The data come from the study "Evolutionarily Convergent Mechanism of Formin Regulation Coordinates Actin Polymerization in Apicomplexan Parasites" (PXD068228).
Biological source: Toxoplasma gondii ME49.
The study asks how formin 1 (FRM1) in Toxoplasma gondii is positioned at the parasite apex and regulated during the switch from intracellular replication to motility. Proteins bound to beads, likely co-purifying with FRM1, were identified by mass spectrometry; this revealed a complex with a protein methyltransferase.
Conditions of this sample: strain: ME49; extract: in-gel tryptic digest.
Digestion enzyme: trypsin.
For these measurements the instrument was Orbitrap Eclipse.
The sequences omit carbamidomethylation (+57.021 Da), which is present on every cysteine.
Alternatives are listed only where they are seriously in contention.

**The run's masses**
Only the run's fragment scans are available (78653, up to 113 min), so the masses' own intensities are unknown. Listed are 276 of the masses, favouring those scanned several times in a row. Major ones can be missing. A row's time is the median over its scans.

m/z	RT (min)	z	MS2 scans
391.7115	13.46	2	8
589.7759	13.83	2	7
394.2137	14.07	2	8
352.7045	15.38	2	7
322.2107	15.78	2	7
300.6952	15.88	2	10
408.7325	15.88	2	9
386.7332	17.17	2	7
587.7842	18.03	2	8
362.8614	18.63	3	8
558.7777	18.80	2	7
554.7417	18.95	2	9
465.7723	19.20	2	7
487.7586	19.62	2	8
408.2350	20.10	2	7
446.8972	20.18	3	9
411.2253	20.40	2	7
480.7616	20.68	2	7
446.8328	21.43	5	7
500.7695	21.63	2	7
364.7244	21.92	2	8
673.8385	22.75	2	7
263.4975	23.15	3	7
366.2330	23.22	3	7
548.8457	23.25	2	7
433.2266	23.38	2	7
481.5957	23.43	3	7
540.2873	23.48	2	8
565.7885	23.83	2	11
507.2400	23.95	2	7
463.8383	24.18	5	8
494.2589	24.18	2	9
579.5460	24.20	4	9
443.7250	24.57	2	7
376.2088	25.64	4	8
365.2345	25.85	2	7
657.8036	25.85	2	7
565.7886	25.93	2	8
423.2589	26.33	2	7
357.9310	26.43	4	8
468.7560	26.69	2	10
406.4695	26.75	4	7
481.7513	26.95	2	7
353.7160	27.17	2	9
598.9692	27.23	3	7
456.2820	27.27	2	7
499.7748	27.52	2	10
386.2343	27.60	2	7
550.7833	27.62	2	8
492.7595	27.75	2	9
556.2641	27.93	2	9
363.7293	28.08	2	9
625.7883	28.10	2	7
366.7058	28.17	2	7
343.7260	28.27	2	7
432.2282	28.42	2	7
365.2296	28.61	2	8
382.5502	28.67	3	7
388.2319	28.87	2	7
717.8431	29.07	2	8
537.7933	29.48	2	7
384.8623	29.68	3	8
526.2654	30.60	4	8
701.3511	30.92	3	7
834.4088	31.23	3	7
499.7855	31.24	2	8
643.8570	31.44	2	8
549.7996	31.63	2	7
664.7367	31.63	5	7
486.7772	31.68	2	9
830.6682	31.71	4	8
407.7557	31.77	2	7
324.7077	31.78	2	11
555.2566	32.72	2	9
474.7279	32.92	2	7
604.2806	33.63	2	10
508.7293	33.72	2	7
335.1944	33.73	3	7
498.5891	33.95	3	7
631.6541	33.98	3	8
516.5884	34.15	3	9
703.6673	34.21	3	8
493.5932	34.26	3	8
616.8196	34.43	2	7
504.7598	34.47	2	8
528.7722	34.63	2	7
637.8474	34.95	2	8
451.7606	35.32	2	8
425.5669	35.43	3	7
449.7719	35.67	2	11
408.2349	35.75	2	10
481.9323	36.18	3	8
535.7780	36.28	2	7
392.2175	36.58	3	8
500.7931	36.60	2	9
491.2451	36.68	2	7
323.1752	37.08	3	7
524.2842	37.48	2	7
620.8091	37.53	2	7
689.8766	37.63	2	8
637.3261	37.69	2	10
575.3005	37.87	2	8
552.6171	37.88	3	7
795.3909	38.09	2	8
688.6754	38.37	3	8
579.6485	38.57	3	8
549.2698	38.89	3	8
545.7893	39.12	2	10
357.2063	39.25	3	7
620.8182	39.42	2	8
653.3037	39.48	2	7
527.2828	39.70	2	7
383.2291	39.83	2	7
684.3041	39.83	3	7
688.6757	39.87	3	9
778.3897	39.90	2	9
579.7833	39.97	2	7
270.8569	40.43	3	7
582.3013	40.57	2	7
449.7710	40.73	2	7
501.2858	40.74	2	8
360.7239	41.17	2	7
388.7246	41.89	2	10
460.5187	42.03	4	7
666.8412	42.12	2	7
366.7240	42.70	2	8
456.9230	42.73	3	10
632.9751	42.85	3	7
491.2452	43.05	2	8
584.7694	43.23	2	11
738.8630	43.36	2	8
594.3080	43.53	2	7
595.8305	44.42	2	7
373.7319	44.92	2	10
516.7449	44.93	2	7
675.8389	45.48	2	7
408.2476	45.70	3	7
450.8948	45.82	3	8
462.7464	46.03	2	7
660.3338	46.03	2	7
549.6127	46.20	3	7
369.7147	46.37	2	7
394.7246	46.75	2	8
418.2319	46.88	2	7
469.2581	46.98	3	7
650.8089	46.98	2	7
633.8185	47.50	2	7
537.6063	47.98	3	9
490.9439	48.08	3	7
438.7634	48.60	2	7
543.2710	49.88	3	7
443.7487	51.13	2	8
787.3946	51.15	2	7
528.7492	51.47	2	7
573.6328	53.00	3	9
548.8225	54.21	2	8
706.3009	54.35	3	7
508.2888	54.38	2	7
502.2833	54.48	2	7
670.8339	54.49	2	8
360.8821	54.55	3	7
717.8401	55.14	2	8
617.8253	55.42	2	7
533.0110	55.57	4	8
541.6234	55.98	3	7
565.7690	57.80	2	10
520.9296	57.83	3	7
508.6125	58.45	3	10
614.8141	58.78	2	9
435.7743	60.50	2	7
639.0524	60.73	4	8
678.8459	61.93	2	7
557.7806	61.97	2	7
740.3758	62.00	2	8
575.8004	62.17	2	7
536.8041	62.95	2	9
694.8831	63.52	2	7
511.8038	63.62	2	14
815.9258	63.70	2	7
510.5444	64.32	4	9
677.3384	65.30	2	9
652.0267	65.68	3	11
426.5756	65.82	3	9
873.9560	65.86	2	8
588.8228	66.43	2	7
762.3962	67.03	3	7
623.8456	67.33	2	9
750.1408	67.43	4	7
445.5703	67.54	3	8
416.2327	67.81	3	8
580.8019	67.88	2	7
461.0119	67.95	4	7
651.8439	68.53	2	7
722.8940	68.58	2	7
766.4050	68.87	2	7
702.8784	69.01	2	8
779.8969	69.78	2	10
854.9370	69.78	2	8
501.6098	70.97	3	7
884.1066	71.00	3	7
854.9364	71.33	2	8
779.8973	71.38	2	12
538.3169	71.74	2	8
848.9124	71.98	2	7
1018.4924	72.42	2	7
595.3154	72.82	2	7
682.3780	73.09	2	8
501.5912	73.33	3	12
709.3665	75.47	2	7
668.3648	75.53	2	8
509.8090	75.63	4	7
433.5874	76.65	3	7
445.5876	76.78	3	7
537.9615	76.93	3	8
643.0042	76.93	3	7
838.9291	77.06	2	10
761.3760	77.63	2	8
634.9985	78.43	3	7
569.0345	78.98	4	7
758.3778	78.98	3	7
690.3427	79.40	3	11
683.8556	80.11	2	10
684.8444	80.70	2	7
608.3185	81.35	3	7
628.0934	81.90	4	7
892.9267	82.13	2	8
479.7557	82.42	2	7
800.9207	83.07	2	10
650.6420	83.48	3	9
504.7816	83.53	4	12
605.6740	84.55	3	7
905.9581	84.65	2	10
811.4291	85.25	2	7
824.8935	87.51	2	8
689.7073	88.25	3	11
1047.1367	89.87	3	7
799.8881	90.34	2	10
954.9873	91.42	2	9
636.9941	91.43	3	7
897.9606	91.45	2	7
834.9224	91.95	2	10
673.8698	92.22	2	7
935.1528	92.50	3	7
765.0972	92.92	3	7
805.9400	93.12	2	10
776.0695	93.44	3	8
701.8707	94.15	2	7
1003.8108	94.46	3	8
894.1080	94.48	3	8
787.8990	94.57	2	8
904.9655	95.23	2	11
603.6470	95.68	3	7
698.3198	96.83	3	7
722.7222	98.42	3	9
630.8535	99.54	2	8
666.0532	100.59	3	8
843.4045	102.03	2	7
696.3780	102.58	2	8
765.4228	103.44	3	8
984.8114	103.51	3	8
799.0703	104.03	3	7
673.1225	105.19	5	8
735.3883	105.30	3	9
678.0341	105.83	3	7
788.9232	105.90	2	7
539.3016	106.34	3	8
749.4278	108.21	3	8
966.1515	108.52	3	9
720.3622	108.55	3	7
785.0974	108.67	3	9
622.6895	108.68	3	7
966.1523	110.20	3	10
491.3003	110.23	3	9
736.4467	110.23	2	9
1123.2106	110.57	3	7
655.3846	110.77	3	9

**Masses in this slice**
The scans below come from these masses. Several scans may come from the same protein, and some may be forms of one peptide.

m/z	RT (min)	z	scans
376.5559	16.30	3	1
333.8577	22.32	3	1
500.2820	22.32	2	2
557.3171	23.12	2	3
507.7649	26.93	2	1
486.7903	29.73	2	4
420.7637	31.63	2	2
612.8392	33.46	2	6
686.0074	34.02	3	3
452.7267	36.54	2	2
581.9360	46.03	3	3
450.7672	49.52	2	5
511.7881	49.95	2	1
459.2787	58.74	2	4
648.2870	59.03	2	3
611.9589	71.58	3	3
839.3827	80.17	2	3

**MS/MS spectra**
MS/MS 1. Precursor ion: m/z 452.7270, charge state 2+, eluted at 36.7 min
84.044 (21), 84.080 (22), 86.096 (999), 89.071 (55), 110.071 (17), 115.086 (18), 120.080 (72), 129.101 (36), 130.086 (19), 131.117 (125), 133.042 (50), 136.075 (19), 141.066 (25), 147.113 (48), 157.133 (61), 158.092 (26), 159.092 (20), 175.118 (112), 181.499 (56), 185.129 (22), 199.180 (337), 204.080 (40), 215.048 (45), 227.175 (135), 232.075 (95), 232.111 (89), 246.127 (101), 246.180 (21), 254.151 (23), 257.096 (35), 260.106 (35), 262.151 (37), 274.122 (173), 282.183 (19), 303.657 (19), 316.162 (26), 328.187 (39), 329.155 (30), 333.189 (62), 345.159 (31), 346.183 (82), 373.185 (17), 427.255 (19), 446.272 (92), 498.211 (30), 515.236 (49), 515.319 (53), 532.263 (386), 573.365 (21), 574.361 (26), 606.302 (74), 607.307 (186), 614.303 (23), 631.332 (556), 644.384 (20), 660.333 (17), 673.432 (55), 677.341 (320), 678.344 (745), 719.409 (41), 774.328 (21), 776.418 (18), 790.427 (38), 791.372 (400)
Identified fragments: 86.096 -> immonium L/I, 133.042 -> immonium C(cam), 158.092 -> y1-NH3, 159.092 -> immonium W, 175.118 -> y1, 232.111 -> internal-CV-CO, 246.127 -> a2, 260.106 -> internal-CV, 274.122 -> b2, 329.155 -> y3-NH3, 346.183 -> y3, 515.236 -> y4-NH3, 532.263 -> y4, 614.303 -> y5-NH3, 631.332 -> y5, 774.328 -> y6-NH3
Likeliest peptide: ICVWGNR [99%]

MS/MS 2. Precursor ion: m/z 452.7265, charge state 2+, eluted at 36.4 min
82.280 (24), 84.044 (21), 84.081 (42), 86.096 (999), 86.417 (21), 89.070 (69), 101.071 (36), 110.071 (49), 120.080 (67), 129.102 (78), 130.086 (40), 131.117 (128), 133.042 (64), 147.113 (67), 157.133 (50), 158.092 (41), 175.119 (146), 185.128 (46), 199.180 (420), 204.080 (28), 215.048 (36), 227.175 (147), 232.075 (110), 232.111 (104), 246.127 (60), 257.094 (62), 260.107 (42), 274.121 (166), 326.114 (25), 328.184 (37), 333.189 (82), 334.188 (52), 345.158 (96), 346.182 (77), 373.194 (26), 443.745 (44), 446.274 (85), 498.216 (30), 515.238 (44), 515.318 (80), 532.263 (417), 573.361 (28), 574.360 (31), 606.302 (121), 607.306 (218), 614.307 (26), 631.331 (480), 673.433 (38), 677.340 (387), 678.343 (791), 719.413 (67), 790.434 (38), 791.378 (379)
The same precursor as scan 1 and at about the same time. The peaks in common include that scan's b2, y1, y3, y4 and y5.
Identified fragments: 86.096 -> immonium L/I, 133.042 -> immonium C(cam), 158.092 -> y1-NH3, 175.119 -> y1, 246.127 -> a2, 274.121 -> b2, 346.182 -> y3, 373.194 -> b3, 515.238 -> y4-NH3, 532.263 -> y4, 614.307 -> y5-NH3, 631.331 -> y5
Likeliest peptide: ICVWGNR [98%]

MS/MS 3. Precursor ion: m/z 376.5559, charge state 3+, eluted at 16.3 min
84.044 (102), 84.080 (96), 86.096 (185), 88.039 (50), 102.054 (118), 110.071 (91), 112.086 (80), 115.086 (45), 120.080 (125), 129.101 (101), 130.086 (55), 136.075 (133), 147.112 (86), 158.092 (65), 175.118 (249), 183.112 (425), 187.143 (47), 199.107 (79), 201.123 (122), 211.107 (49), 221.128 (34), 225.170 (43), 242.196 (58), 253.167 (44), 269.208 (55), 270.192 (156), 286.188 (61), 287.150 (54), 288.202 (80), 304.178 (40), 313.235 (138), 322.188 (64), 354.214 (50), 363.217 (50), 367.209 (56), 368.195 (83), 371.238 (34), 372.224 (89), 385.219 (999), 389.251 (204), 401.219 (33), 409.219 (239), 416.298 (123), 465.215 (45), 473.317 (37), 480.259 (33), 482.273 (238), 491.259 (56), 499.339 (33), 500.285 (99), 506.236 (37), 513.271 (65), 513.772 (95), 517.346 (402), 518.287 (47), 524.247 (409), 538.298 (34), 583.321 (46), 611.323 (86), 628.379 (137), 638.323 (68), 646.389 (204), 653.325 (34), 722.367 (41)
Identified fragments: 84.044 -> immonium E-H2O, 84.080 -> immonium K-NH3, 86.096 -> immonium L/I, 88.039 -> immonium D, 102.054 -> immonium E, 112.086 -> immonium R-NH3, 129.101 -> y1-H2O, 130.086 -> y1-NH3, 147.112 -> y1, 242.196 -> a2, 253.167 -> b2-NH3, 270.192 -> b2, 286.188 -> y2-NH3, 363.217 -> y6-H2O^2, 367.209 -> b3-H2O, 368.195 -> b3-NH3, 371.238 -> internal-TLR, 372.224 -> y6^2, 385.219 -> b3, 416.298 -> y3, 482.273 -> b4, 499.339 -> y4-H2O, 500.285 -> internal-ETLR, 517.346 -> y4, 628.379 -> y5-H2O, 646.389 -> y5
Likeliest peptide: RLDPETLRK [99%]

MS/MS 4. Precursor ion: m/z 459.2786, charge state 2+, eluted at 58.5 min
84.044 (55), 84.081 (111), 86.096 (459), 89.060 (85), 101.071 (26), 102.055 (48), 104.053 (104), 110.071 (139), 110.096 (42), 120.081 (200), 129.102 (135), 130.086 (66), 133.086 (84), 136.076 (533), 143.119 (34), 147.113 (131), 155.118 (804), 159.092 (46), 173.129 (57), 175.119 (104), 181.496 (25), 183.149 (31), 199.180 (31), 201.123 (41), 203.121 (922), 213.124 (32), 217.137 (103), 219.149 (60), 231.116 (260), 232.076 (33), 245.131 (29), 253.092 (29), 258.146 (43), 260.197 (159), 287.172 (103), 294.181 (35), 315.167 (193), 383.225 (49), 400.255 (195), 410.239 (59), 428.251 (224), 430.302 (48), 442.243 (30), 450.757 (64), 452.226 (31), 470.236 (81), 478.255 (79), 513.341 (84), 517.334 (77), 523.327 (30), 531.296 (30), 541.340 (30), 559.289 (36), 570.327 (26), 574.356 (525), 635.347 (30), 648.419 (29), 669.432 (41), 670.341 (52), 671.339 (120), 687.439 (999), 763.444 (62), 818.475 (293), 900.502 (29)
Identified fragments: 84.081 -> immonium K-NH3, 86.096 -> immonium L/I, 104.053 -> immonium M, 129.102 -> y1-H2O, 130.086 -> y1-NH3, 147.113 -> y1, 203.121 -> a2, 217.137 -> internal-ML-CO, 231.116 -> b2, 245.131 -> internal-ML, 258.146 -> internal-LGS, 260.197 -> y2, 315.167 -> internal-LGSG, 430.302 -> y4, 517.334 -> y5, 574.356 -> y6, 669.432 -> y7-H2O, 687.439 -> y7, 818.475 -> y8
Likeliest peptide: VMLGSGLIK [99%]

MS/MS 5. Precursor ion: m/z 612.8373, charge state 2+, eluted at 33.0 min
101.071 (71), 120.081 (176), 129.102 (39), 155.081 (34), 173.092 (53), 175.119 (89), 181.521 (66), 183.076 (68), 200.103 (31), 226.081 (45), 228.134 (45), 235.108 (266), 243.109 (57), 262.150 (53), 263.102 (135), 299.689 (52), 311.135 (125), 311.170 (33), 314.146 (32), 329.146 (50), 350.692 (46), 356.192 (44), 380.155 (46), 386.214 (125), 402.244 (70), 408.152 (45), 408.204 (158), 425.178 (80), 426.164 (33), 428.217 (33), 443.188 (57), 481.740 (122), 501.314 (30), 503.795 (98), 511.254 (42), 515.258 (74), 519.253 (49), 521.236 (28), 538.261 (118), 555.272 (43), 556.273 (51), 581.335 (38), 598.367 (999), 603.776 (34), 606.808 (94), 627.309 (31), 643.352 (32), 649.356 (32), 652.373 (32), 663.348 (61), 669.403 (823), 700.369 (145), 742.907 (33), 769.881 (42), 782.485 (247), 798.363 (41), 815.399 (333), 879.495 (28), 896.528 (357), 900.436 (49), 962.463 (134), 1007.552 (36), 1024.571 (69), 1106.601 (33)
Identified fragments: 101.071 -> immonium Q, 173.092 -> a2, 175.119 -> y1, 183.076 -> b2-H2O, 200.103 -> internal-AQ, 228.134 -> internal-NL, 243.109 -> internal-QN, 299.689 -> y5^2, 311.135 -> b3-H2O, 314.146 -> internal-AQN, 329.146 -> b3, 356.192 -> internal-QNL, 402.244 -> y3, 425.178 -> b4-H2O, 426.164 -> b4-NH3, 443.188 -> b4, 501.314 -> y4, 538.261 -> b5-H2O, 556.273 -> b5, 581.335 -> y5-NH3, 598.367 -> y5, 627.309 -> b6, 652.373 -> y6-NH3, 669.403 -> y6, 782.485 -> y7, 879.495 -> y8-NH3, 896.528 -> y8, 1007.552 -> y9-NH3
Likeliest peptide: EAQNLAPVVQR [99%]

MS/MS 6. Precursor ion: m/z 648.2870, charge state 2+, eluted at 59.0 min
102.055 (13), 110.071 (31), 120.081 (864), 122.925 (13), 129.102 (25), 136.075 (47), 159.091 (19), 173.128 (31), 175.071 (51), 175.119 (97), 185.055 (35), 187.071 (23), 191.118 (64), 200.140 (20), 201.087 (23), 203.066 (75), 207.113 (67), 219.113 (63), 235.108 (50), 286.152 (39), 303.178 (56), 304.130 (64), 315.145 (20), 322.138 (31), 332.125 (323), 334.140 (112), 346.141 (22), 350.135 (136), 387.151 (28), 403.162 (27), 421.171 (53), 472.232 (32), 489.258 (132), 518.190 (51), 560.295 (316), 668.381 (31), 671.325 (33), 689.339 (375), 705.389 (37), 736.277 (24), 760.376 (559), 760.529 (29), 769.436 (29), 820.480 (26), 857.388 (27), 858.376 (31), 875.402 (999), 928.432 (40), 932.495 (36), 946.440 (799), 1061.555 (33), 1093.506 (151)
Identified fragments: 102.055 -> immonium E, 120.081 -> immonium F, 159.091 -> immonium W, 175.071 -> a2, 175.119 -> y1, 185.055 -> b2-H2O, 187.071 -> internal-AD, 191.118 -> internal-FA-CO, 201.087 -> internal-AE, 203.066 -> b2, 207.113 -> internal-SF-CO, 219.113 -> internal-FA, 235.108 -> internal-SF, 286.152 -> y2-NH3, 303.178 -> y2, 315.145 -> internal-WQ, 322.138 -> a3, 332.125 -> b3-H2O, 334.140 -> internal-FAD, 350.135 -> b3, 387.151 -> internal-ADAE, 403.162 -> b4-H2O, 421.171 -> b4, 472.232 -> y3-NH3, 489.258 -> y3, 518.190 -> b5-H2O, 560.295 -> y4, 671.325 -> y5-H2O, 689.339 -> y5, 736.277 -> b7, 760.376 -> y6, 857.388 -> y7-H2O, 858.376 -> y7-NH3, 875.402 -> y7, 928.432 -> y8-H2O, 946.440 -> y8, 1093.506 -> y9
Likeliest peptide: DSFADAEAWQR [99%]

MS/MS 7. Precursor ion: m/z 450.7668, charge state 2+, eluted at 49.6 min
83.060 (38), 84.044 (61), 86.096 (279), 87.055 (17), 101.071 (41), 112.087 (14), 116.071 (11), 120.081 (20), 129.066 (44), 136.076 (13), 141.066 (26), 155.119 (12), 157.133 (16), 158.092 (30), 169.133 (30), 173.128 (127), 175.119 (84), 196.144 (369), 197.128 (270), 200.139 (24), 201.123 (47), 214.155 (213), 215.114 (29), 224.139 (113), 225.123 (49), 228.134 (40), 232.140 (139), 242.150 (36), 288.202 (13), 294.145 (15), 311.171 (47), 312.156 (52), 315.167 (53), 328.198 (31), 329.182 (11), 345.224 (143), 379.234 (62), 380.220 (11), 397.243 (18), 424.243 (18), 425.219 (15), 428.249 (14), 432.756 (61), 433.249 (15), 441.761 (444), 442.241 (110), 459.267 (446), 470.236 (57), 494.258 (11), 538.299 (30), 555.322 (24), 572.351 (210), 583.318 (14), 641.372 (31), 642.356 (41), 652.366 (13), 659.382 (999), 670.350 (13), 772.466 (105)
Identified fragments: 84.044 -> immonium Q-NH3, 86.096 -> immonium L/I, 87.055 -> immonium N, 101.071 -> a1, 112.087 -> immonium R-NH3, 158.092 -> y1-NH3, 173.128 -> internal-LS-CO, 175.119 -> y1, 200.139 -> internal-LN-CO, 201.123 -> internal-LS, 214.155 -> a2, 215.114 -> y2-NH3, 224.139 -> b2-H2O, 225.123 -> b2-NH3, 228.134 -> internal-LN, 232.140 -> y2, 242.150 -> b2, 311.171 -> b3-H2O, 312.156 -> b3-NH3, 315.167 -> internal-SLN, 328.198 -> y3-NH3, 329.182 -> b3, 345.224 -> y3, 428.249 -> internal-LSLN, 441.761 -> parent-H2O^2, 442.241 -> y4-NH3, 459.267 -> y4, 538.299 -> b5-H2O, 555.322 -> y5-NH3, 572.351 -> y5, 641.372 -> y6-H2O, 642.356 -> y6-NH3, 652.366 -> b6-NH3, 659.382 -> y6, 772.466 -> y7
Likeliest peptide: QLSLNLGR [99%]

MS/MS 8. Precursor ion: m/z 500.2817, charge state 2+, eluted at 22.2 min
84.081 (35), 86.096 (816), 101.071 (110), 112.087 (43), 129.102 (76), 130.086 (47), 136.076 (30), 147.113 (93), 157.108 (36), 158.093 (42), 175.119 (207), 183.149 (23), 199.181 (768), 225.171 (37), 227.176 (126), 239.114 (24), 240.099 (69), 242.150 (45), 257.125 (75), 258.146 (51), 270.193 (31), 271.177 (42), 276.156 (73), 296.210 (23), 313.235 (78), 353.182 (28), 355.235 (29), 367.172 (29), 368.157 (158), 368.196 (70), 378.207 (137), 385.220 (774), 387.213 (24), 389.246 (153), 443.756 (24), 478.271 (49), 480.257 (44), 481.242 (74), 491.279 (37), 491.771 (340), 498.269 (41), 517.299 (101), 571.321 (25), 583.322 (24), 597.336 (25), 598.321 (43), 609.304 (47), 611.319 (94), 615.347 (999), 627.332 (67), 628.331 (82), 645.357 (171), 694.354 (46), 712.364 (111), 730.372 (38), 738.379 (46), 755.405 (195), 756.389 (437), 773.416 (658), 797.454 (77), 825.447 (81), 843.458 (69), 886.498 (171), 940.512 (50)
Identified fragments: 86.096 -> immonium L/I, 112.087 -> immonium R-NH3, 157.108 -> y1-H2O, 158.093 -> y1-NH3, 175.119 -> y1, 270.193 -> b2, 271.177 -> y2-NH3, 368.196 -> b3-NH3, 385.220 -> b3, 491.279 -> parent-H2O^2, 491.771 -> parent-NH3^2, 583.322 -> a5, 597.336 -> y5-H2O, 598.321 -> y5-NH3, 611.319 -> b5, 615.347 -> y5, 694.354 -> b6-H2O, 712.364 -> b6, 730.372 -> y6, 797.454 -> a7, 825.447 -> b7, 843.458 -> y7
Likeliest peptide: RLDPETLR [99%]

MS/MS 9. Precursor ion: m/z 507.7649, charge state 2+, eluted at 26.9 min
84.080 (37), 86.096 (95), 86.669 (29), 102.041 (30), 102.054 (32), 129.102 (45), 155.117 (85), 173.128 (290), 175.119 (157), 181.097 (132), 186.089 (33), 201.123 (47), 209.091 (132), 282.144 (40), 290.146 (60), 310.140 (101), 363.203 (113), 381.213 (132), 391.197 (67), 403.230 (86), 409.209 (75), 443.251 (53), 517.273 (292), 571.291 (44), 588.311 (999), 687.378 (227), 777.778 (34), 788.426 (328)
Identified fragments: 86.096 -> immonium L/I, 102.054 -> a1, 173.128 -> internal-TV-CO, 175.119 -> y1, 186.089 -> internal-AN, 201.123 -> internal-TV, 209.091 -> b2-H2O, 290.146 -> y2, 310.140 -> b3-H2O, 403.230 -> y3, 409.209 -> b4-H2O, 517.273 -> y4, 588.311 -> y5, 687.378 -> y6, 788.426 -> y7
Likeliest peptide: EPTVANIDR [99%]

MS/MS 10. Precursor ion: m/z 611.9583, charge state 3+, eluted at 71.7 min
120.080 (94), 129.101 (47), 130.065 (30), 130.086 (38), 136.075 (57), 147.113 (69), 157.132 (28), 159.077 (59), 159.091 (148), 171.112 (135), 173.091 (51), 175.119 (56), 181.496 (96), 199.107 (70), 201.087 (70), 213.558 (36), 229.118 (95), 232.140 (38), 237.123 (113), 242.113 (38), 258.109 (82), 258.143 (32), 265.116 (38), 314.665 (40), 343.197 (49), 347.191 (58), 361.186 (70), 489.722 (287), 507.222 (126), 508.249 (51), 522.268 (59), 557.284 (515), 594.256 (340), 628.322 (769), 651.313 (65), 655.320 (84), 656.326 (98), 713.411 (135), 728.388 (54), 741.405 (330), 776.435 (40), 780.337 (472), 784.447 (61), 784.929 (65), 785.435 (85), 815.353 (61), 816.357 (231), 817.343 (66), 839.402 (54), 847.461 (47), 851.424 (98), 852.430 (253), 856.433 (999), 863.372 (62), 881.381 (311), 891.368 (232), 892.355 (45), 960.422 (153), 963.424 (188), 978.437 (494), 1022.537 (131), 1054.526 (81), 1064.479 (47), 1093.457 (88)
Identified fragments: 120.080 -> b2-NH3^2, 129.101 -> y1-H2O, 130.086 -> y1-NH3, 147.113 -> y1, 159.091 -> immonium W, 171.112 -> internal-PT-CO, 199.107 -> internal-PT, 229.118 -> internal-LD, 258.143 -> y2-H2O, 314.665 -> b5^2, 347.191 -> y3, 489.722 -> y8^2, 507.222 -> y4, 557.284 -> b4, 594.256 -> y5, 628.322 -> b5, 655.320 -> b11-H2O^2, 713.411 -> a6, 741.405 -> b6, 780.337 -> y6, 839.402 -> b7-NH3, 856.433 -> b7, 863.372 -> y7-H2O, 881.381 -> y7, 960.422 -> y8-H2O, 978.437 -> y8, 1054.526 -> b9, 1093.457 -> y9
Likeliest peptide: RVWDALDPTWSCAEK [99%]
Probably mixed in: AEGISLEAFER (2+), giving 175.119 -> y1, 201.087 -> b2, 258.109 -> b3, 522.268 -> y4, 651.313 -> y5, 851.424 -> y7

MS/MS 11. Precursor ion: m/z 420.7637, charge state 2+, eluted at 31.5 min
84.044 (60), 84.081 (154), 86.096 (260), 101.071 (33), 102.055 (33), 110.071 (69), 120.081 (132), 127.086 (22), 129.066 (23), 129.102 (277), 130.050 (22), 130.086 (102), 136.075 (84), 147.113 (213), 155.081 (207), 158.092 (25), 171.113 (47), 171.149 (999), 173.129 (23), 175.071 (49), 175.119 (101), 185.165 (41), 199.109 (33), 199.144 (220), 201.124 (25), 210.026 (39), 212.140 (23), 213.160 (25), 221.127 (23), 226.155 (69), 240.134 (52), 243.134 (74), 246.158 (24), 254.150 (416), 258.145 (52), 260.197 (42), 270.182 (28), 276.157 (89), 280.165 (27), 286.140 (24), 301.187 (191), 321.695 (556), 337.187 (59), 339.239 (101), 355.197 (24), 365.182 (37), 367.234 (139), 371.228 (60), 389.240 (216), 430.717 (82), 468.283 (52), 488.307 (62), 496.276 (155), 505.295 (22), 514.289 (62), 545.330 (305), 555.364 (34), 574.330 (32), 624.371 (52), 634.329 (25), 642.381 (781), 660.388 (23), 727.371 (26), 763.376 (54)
Identified fragments: 84.044 -> immonium E-H2O, 84.081 -> immonium K-NH3, 86.096 -> immonium L/I, 102.055 -> immonium E, 127.086 -> internal-PG-CO, 129.102 -> y1-H2O, 130.086 -> y1-NH3, 147.113 -> y1, 155.081 -> internal-PG, 171.149 -> a2, 185.165 -> internal-VL-CO, 199.144 -> b2, 213.160 -> internal-VL, 243.134 -> internal-LE, 254.150 -> internal-VPG, 258.145 -> y2-H2O, 270.182 -> internal-GVL, 276.157 -> y2, 321.695 -> y6^2, 367.234 -> internal-PGVL, 371.228 -> y7^2, 389.240 -> y3, 488.307 -> y4, 496.276 -> internal-PGVLE, 545.330 -> y5, 624.371 -> y6-H2O, 642.381 -> y6
Likeliest peptide: VVPGVLEK [99%]

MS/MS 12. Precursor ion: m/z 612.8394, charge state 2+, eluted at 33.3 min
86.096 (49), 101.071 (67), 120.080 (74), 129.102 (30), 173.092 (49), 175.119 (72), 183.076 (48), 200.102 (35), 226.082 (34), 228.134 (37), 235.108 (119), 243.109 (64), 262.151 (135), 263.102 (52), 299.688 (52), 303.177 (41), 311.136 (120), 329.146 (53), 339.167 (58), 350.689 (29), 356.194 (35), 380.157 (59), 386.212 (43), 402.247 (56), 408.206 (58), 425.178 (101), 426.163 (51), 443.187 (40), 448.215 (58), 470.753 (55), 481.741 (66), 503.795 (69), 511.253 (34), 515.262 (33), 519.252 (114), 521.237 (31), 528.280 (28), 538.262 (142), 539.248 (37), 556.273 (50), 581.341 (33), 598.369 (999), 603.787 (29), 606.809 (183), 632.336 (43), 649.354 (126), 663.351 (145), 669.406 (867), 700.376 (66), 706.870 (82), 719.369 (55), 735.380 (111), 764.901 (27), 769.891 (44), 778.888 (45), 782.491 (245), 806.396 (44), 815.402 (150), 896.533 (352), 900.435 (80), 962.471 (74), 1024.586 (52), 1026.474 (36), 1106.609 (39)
Same precursor as scan 5 and at about the same time. Shared peaks include that scan's b5, y1, y3, y5, y5^2, y6, y7 and y8.
Identified fragments: 86.096 -> immonium L/I, 101.071 -> immonium Q, 173.092 -> a2, 175.119 -> y1, 183.076 -> b2-H2O, 200.102 -> internal-AQ, 228.134 -> internal-NL, 243.109 -> internal-QN, 299.688 -> y5^2, 303.177 -> y2, 311.136 -> b3-H2O, 329.146 -> b3, 356.194 -> internal-QNL, 402.247 -> y3, 425.178 -> b4-H2O, 426.163 -> b4-NH3, 443.187 -> b4, 528.280 -> a5, 538.262 -> b5-H2O, 539.248 -> b5-NH3, 556.273 -> b5, 581.341 -> y5-NH3, 598.369 -> y5, 669.406 -> y6, 782.491 -> y7, 896.533 -> y8, 1024.586 -> y9
Likeliest peptide: EAQNLAPVVQR [99%]

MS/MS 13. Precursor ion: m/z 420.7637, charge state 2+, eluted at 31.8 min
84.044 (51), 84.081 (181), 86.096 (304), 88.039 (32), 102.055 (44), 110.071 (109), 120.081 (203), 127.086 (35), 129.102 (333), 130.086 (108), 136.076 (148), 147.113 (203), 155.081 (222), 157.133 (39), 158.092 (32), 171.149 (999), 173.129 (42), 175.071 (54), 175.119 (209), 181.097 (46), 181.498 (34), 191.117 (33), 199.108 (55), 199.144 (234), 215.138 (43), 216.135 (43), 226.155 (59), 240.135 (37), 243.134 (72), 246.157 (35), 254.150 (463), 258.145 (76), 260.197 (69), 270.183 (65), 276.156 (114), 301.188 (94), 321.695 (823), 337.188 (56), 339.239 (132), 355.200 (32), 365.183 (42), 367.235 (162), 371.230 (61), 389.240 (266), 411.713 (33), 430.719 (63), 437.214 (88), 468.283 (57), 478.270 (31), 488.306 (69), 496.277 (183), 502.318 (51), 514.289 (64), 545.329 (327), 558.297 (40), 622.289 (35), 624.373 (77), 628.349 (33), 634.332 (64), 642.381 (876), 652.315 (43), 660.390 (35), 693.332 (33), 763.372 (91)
Same precursor as scan 11 and at about the same time. The peaks in common include scan 11's y1, y2, y3, y4, y5, y6, y6^2 and y7^2.
Identified fragments: 84.044 -> immonium E-H2O, 84.081 -> immonium K-NH3, 86.096 -> immonium L/I, 102.055 -> immonium E, 127.086 -> internal-PG-CO, 129.102 -> y1-H2O, 130.086 -> y1-NH3, 147.113 -> y1, 155.081 -> internal-PG, 171.149 -> a2, 199.144 -> b2, 215.138 -> internal-LE-CO, 243.134 -> internal-LE, 254.150 -> internal-VPG, 258.145 -> y2-H2O, 270.183 -> internal-GVL, 276.156 -> y2, 321.695 -> y6^2, 367.235 -> internal-PGVL, 371.230 -> y7^2, 389.240 -> y3, 488.306 -> y4, 496.277 -> internal-PGVLE, 545.329 -> y5, 624.373 -> y6-H2O, 642.381 -> y6
Likeliest peptide: VVPGVLEK [99%]

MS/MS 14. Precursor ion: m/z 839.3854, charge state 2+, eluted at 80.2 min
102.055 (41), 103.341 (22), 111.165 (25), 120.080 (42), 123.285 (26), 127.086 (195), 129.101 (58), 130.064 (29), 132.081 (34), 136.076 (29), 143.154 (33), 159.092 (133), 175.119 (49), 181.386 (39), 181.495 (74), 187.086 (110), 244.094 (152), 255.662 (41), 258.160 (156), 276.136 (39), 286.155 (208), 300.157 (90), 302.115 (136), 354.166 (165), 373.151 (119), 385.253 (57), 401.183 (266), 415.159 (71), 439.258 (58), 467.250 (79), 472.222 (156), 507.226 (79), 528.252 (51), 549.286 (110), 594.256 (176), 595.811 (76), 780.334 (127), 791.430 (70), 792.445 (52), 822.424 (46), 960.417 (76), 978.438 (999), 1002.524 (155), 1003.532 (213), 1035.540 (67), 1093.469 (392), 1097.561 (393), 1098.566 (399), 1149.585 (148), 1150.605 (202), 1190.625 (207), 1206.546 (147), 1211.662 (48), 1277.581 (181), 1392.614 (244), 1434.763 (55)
Compared with scan 10, the neutral mass is about 156.10 Da lighter. Recurring here: that scan's y4, y5, y6, y8 and y9. Shifted by that mass: scan 10's b4 to 401.183 (b3 here), b5 to 472.222 (b4 here).
Identified fragments: 102.055 -> immonium E, 129.101 -> y1-H2O, 159.092 -> immonium W, 258.160 -> a2, 286.155 -> b2, 300.157 -> internal-DAL, 302.115 -> internal-WD, 373.151 -> internal-WDA, 401.183 -> b3, 472.222 -> b4, 507.226 -> y4, 594.256 -> y5, 780.334 -> y6, 960.417 -> y8-H2O, 978.438 -> y8, 1093.469 -> y9, 1206.546 -> y10, 1277.581 -> y11, 1392.614 -> y12
Likeliest peptide: VWDALDPTWSCAEK [99%]

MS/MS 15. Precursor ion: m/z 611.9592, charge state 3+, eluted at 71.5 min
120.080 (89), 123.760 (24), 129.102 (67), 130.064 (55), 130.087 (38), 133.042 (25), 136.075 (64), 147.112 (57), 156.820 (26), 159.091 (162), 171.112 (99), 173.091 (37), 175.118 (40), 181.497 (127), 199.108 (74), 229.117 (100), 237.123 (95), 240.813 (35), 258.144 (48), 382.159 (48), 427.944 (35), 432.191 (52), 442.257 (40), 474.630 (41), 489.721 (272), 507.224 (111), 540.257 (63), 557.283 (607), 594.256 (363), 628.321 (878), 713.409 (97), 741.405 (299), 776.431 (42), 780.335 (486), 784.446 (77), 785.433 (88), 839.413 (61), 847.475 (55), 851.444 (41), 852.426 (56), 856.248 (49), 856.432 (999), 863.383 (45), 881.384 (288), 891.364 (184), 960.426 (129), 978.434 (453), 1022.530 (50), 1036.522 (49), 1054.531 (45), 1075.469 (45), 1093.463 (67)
Same precursor as scan 10 and at about the same time. Recurring here: that scan's y1, y4, y5, y6, y7, y8, y8^2 and y9.
Identified fragments: 120.080 -> b2-NH3^2, 129.102 -> y1-H2O, 130.087 -> y1-NH3, 133.042 -> immonium C(cam), 147.112 -> y1, 159.091 -> immonium W, 171.112 -> internal-PT-CO, 199.108 -> internal-PT, 229.117 -> internal-LD, 258.144 -> y2-H2O, 382.159 -> y6-NH3^2, 432.191 -> y7-H2O^2, 442.257 -> b3, 489.721 -> y8^2, 507.224 -> y4, 540.257 -> b4-NH3, 557.283 -> b4, 594.256 -> y5, 628.321 -> b5, 713.409 -> a6, 741.405 -> b6, 780.335 -> y6, 839.413 -> b7-NH3, 856.432 -> b7, 881.384 -> y7, 960.426 -> y8-H2O, 978.434 -> y8, 1036.522 -> b9-H2O, 1054.531 -> b9, 1093.463 -> y9
Likeliest peptide: RVWDALDPTWSCAEK [99%]

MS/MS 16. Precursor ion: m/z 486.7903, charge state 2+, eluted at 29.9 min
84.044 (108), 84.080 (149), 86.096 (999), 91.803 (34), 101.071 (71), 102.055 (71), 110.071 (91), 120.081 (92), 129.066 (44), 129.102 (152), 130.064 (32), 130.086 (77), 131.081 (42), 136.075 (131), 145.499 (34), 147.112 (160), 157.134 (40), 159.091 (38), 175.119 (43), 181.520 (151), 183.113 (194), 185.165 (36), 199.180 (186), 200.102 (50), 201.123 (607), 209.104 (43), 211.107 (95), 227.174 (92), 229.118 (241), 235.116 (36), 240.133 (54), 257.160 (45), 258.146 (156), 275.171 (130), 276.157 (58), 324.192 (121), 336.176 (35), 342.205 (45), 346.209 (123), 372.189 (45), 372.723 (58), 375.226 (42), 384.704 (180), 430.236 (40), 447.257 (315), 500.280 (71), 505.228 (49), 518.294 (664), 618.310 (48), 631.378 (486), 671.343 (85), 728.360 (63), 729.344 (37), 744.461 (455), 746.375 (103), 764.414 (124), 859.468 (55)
Identified fragments: 84.044 -> immonium E-H2O, 84.080 -> immonium K-NH3, 86.096 -> immonium L/I, 101.071 -> immonium Q, 102.055 -> a1, 129.102 -> y1-H2O, 130.086 -> y1-NH3, 147.112 -> y1, 199.180 -> internal-LL-CO, 200.102 -> internal-AQ, 201.123 -> a2, 211.107 -> b2-H2O, 227.174 -> internal-LL, 229.118 -> b2, 257.160 -> y2-H2O, 258.146 -> y2-NH3, 275.171 -> y2, 324.192 -> b3-H2O, 342.205 -> b3, 346.209 -> y3, 372.189 -> internal-ATAQ, 447.257 -> y4, 500.280 -> y5-H2O, 518.294 -> y5, 631.378 -> y6, 744.461 -> y7
Likeliest peptide: EVLLATAQK [99%]

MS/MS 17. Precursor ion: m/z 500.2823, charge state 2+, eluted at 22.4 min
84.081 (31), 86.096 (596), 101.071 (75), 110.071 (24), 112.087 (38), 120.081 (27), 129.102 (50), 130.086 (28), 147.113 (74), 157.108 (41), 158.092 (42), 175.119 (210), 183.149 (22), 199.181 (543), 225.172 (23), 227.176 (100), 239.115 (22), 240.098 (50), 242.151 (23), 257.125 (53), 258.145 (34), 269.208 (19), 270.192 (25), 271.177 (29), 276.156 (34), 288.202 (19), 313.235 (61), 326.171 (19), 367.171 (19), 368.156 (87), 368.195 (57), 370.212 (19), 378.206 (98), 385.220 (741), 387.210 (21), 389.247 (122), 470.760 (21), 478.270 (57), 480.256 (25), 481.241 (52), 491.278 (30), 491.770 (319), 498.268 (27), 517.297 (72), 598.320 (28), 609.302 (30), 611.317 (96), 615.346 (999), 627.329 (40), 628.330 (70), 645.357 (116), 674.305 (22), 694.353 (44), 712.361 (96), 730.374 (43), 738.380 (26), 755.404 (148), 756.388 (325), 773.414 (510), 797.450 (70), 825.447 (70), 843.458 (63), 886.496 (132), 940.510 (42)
Same precursor as scan 8 and at about the same time. The peaks in common include that scan's b3, b5, b6, b7, y1, y5, y6 and y7.
Identified fragments: 86.096 -> immonium L/I, 112.087 -> immonium R-NH3, 157.108 -> y1-H2O, 158.092 -> y1-NH3, 175.119 -> y1, 270.192 -> b2, 271.177 -> y2-NH3, 288.202 -> y2, 326.171 -> internal-LDP, 368.195 -> b3-NH3, 385.220 -> b3, 389.247 -> y3, 491.278 -> parent-H2O^2, 491.770 -> parent-NH3^2, 598.320 -> y5-NH3, 611.317 -> b5, 615.346 -> y5, 694.353 -> b6-H2O, 712.361 -> b6, 730.374 -> y6, 797.450 -> a7, 825.447 -> b7, 843.458 -> y7
Likeliest peptide: RLDPETLR [99%]

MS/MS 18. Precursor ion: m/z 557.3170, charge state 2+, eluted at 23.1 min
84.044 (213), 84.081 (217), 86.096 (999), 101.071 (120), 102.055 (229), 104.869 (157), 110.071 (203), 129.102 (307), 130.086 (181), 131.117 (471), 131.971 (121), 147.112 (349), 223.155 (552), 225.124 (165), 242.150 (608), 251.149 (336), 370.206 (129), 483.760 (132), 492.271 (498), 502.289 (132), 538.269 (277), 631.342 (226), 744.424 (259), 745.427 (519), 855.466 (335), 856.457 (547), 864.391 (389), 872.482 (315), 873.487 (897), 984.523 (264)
Identified fragments: 84.044 -> immonium E-H2O, 84.081 -> immonium K-NH3, 86.096 -> immonium L/I, 101.071 -> immonium Q, 102.055 -> immonium E, 129.102 -> y1-H2O, 130.086 -> y1-NH3, 147.112 -> y1, 225.124 -> b2-NH3, 242.150 -> b2, 370.206 -> b3, 631.342 -> y5, 744.424 -> y6, 872.482 -> y7
Likeliest peptide: LQQLEQQVK [99%]

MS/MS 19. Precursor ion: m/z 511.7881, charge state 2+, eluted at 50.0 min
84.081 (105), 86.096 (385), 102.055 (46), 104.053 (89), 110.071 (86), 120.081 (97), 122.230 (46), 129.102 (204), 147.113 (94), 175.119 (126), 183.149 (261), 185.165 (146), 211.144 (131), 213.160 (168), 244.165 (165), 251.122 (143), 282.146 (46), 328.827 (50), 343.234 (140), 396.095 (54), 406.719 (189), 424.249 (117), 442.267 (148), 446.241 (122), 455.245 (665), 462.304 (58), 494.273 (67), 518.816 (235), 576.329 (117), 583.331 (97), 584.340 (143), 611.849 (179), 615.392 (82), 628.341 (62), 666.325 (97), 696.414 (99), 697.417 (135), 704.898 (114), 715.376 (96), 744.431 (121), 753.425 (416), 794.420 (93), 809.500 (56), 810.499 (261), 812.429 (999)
Identified fragments: 84.081 -> immonium K-NH3, 86.096 -> immonium L/I, 129.102 -> y1-H2O, 147.113 -> y1, 183.149 -> a2, 211.144 -> b2, 244.165 -> y2, 282.146 -> internal-PPS, 406.719 -> y7^2, 442.267 -> y4, 446.241 -> y8-H2O^2, 455.245 -> y8^2, 628.341 -> y5, 666.325 -> internal-PPSWPT, 715.376 -> y6, 794.420 -> y7-H2O, 812.429 -> y7
Likeliest peptide: LPPSWPTPK [99%]

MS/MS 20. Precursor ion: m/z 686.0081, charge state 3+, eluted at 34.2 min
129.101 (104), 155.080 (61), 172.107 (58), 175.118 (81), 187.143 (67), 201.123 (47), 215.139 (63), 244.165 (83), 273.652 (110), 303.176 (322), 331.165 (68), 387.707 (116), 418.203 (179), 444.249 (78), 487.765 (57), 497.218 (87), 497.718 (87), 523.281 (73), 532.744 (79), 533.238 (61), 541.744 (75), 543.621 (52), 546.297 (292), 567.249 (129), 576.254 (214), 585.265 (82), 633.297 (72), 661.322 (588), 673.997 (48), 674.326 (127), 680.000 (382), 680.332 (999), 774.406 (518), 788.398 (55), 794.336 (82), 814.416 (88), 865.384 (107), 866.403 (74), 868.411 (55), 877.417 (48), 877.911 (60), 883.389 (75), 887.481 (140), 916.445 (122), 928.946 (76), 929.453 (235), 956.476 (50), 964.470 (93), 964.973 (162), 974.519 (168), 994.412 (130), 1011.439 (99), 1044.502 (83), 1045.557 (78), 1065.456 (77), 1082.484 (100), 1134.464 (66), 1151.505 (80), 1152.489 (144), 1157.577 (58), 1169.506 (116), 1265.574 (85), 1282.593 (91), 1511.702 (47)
Identified fragments: 172.107 -> a2, 175.118 -> y1, 201.123 -> internal-SL, 273.652 -> y5^2, 303.176 -> y3, 331.165 -> y6^2, 387.707 -> y7^2, 418.203 -> y4, 444.249 -> y8^2, 487.765 -> y9^2, 497.218 -> b9-H2O^2, 497.718 -> b9-NH3^2, 523.281 -> y10^2, 532.744 -> b10-H2O^2, 541.744 -> b10^2, 546.297 -> y5, 576.254 -> b11-H2O^2, 585.265 -> b5, 661.322 -> y6, 680.000 -> parent-H2O^3, 680.332 -> parent-NH3^3, 774.406 -> y7, 794.336 -> b7-NH3, 814.416 -> y15^2, 865.384 -> b8-NH3, 868.411 -> b16-H2O^2, 877.417 -> b16^2, 877.911 -> b16^2 iso1, 887.481 -> y8, 928.946 -> y17^2, 964.470 -> y18^2, 964.973 -> y18^2 iso1, 974.519 -> y9, 994.412 -> b9-NH3, 1011.439 -> b9, 1045.557 -> y10, 1065.456 -> b10-NH3, 1082.484 -> b10, 1151.505 -> b11-H2O, 1152.489 -> b11-NH3, 1157.577 -> y11-NH3, 1169.506 -> b11, 1265.574 -> b12-NH3, 1282.593 -> b12
Likeliest peptide: QANDRPEAEASLLDKDAGR [99%]

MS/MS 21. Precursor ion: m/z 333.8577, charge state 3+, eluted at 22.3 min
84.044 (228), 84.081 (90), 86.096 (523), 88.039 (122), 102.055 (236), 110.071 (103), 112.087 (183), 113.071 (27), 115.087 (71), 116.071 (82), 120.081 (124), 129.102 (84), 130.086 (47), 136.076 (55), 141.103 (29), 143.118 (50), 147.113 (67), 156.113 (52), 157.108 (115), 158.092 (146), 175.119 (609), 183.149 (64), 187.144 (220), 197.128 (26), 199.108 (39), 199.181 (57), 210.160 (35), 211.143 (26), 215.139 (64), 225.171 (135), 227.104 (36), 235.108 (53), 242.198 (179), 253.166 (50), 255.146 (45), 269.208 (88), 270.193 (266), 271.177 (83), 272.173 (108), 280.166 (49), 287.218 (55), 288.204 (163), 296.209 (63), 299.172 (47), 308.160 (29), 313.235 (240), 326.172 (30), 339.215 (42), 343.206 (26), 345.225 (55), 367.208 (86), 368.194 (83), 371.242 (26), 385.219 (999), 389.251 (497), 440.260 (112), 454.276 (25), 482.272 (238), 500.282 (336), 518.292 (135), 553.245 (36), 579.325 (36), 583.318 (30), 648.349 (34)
Same neutral mass as scan 17, at another charge and at about the same time. The peaks in common include scan 17's b2, b3, y1, y2 and y3.
Identified fragments: 84.044 -> immonium E-H2O, 86.096 -> immonium L/I, 88.039 -> immonium D, 102.055 -> immonium E, 112.087 -> immonium R-NH3, 157.108 -> y1-H2O, 158.092 -> y1-NH3, 175.119 -> y1, 187.144 -> internal-TL-CO, 197.128 -> internal-TL-H2O, 199.108 -> internal-PE-CO, 215.139 -> internal-TL, 227.104 -> internal-PE, 242.198 -> a2, 253.166 -> b2-NH3, 270.193 -> b2, 271.177 -> y2-NH3, 288.204 -> y2, 299.172 -> y5-H2O^2, 326.172 -> internal-LDP, 367.208 -> b3-H2O, 368.194 -> b3-NH3, 371.242 -> y3-H2O, 385.219 -> b3, 389.251 -> y3, 454.276 -> a4, 482.272 -> b4, 500.282 -> y4-H2O, 518.292 -> y4
Likeliest peptide: RLDPETLR [99%]

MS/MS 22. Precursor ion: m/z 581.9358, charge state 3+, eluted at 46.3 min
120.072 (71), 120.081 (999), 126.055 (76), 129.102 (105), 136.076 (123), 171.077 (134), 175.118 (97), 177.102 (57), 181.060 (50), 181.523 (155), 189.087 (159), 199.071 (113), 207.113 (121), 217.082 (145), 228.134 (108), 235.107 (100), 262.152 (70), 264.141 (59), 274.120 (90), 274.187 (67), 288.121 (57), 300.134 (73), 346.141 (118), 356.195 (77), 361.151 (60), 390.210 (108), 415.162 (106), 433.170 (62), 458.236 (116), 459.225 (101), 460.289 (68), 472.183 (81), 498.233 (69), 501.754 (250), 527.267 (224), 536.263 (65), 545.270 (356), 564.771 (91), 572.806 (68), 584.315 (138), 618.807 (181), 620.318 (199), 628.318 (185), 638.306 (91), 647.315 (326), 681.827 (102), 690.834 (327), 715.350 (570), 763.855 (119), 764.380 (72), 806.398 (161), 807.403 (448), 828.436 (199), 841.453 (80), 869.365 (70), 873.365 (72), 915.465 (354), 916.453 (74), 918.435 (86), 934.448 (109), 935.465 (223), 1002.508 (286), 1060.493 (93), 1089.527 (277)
Identified fragments: 120.081 -> immonium F, 175.118 -> y1, 189.087 -> a2, 199.071 -> b2-H2O, 207.113 -> internal-SF-CO, 217.082 -> b2, 235.107 -> internal-SF, 262.152 -> y2, 264.141 -> y4^2, 346.141 -> b3-H2O, 390.210 -> y3, 433.170 -> b4-H2O, 458.236 -> y8^2, 501.754 -> y9^2, 527.267 -> y4, 536.263 -> y10-H2O^2, 545.270 -> y10^2, 618.807 -> y11^2, 628.318 -> y5, 638.306 -> y12-H2O^2, 647.315 -> y12^2, 681.827 -> y13-H2O^2, 690.834 -> y13^2, 715.350 -> y6, 828.436 -> y7, 915.465 -> y8, 1002.508 -> y9, 1089.527 -> y10
Likeliest peptide: ESFSGFSSSLSTHQSR [99%]
Probably mixed in: LNQWCSVVR (2+), giving 228.134 -> b2, 274.187 -> y2, 356.195 -> b3, 460.289 -> y4, 620.318 -> y5, 806.398 -> y6

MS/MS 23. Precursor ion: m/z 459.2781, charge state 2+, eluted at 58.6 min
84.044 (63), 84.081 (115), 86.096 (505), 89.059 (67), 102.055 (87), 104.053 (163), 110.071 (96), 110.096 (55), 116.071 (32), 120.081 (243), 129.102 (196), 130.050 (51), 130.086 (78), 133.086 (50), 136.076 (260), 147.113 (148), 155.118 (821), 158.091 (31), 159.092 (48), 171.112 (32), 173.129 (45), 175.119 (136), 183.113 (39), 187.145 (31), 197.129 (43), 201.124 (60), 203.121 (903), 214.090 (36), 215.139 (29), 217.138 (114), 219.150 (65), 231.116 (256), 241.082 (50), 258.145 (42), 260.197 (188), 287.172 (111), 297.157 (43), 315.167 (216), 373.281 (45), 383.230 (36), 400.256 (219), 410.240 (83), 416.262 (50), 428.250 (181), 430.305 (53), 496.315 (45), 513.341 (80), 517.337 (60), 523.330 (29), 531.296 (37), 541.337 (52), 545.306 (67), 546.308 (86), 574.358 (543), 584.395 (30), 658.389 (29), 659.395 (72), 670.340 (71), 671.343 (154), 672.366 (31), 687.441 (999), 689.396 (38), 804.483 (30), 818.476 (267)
The same precursor as scan 4 and at about the same time. The peaks in common include scan 4's b2, y1, y2, y4, y5, y6, y7 and y8.
Identified fragments: 84.081 -> immonium K-NH3, 86.096 -> immonium L/I, 104.053 -> immonium M, 129.102 -> y1-H2O, 130.086 -> y1-NH3, 147.113 -> y1, 171.112 -> internal-LG, 203.121 -> a2, 231.116 -> b2, 258.145 -> internal-LGS, 260.197 -> y2, 315.167 -> internal-LGSG, 373.281 -> y3, 430.305 -> y4, 517.337 -> y5, 574.358 -> y6, 687.441 -> y7, 818.476 -> y8
Likeliest peptide: VMLGSGLIK [99%]

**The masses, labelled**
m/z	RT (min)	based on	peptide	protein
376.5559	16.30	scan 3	RLDPETLRK	ROP14
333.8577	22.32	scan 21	RLDPETLR	ROP14
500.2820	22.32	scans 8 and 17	RLDPETLR	ROP14
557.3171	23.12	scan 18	LQQLEQQVK	Nucleoporin FG repeat region protein (A0A125YIF1)
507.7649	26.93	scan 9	EPTVANIDR	Nucleoporin FG repeat region protein (A0A125YIF1)
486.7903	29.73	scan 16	EVLLATAQK	Nucleoporin FG repeat region protein (A0A125YIF1)
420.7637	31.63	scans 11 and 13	VVPGVLEK	Nucleoporin FG repeat region protein (A0A125YIF1)
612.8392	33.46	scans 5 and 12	EAQNLAPVVQR	Nucleoporin FG repeat region protein (A0A125YIF1)
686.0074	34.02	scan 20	QANDRPEAEASLLDKDAGR	ROP14
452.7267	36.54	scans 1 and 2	ICVWGNR	ROP14
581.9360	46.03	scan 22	ESFSGFSSSLSTHQSR	Nucleoporin FG repeat region protein (A0A125YIF1)
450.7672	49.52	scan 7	QLSLNLGR	ROP14
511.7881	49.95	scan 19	LPPSWPTPK	ROP14
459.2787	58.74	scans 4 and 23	VMLGSGLIK	ROP14
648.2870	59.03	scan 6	DSFADAEAWQR	ROP14
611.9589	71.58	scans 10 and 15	RVWDALDPTWSCAEK	ROP14
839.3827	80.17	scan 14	VWDALDPTWSCAEK	ROP14

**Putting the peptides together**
- Scans 1, 2, 3, 4, 6, 7, 8, 10, 14, 15, 17, 19, 20, 21 and 23: 10 peptides of Rhoptry protein ROP14 (ROP14, A0A125YXB1). These scans cover residues 49-71, 74-82, 134-144, 232-247, 253-261 and 414-432 of its 1061 residues.
- Scans 5, 9, 11, 12, 13, 16, 18 and 22: 6 peptides of Nucleoporin FG repeat region protein (TGME49_306560, A0A125YIF1). These scans cover residues 187-203, 230-245, 259-269, 338-346 and 396-404 of its 698 residues.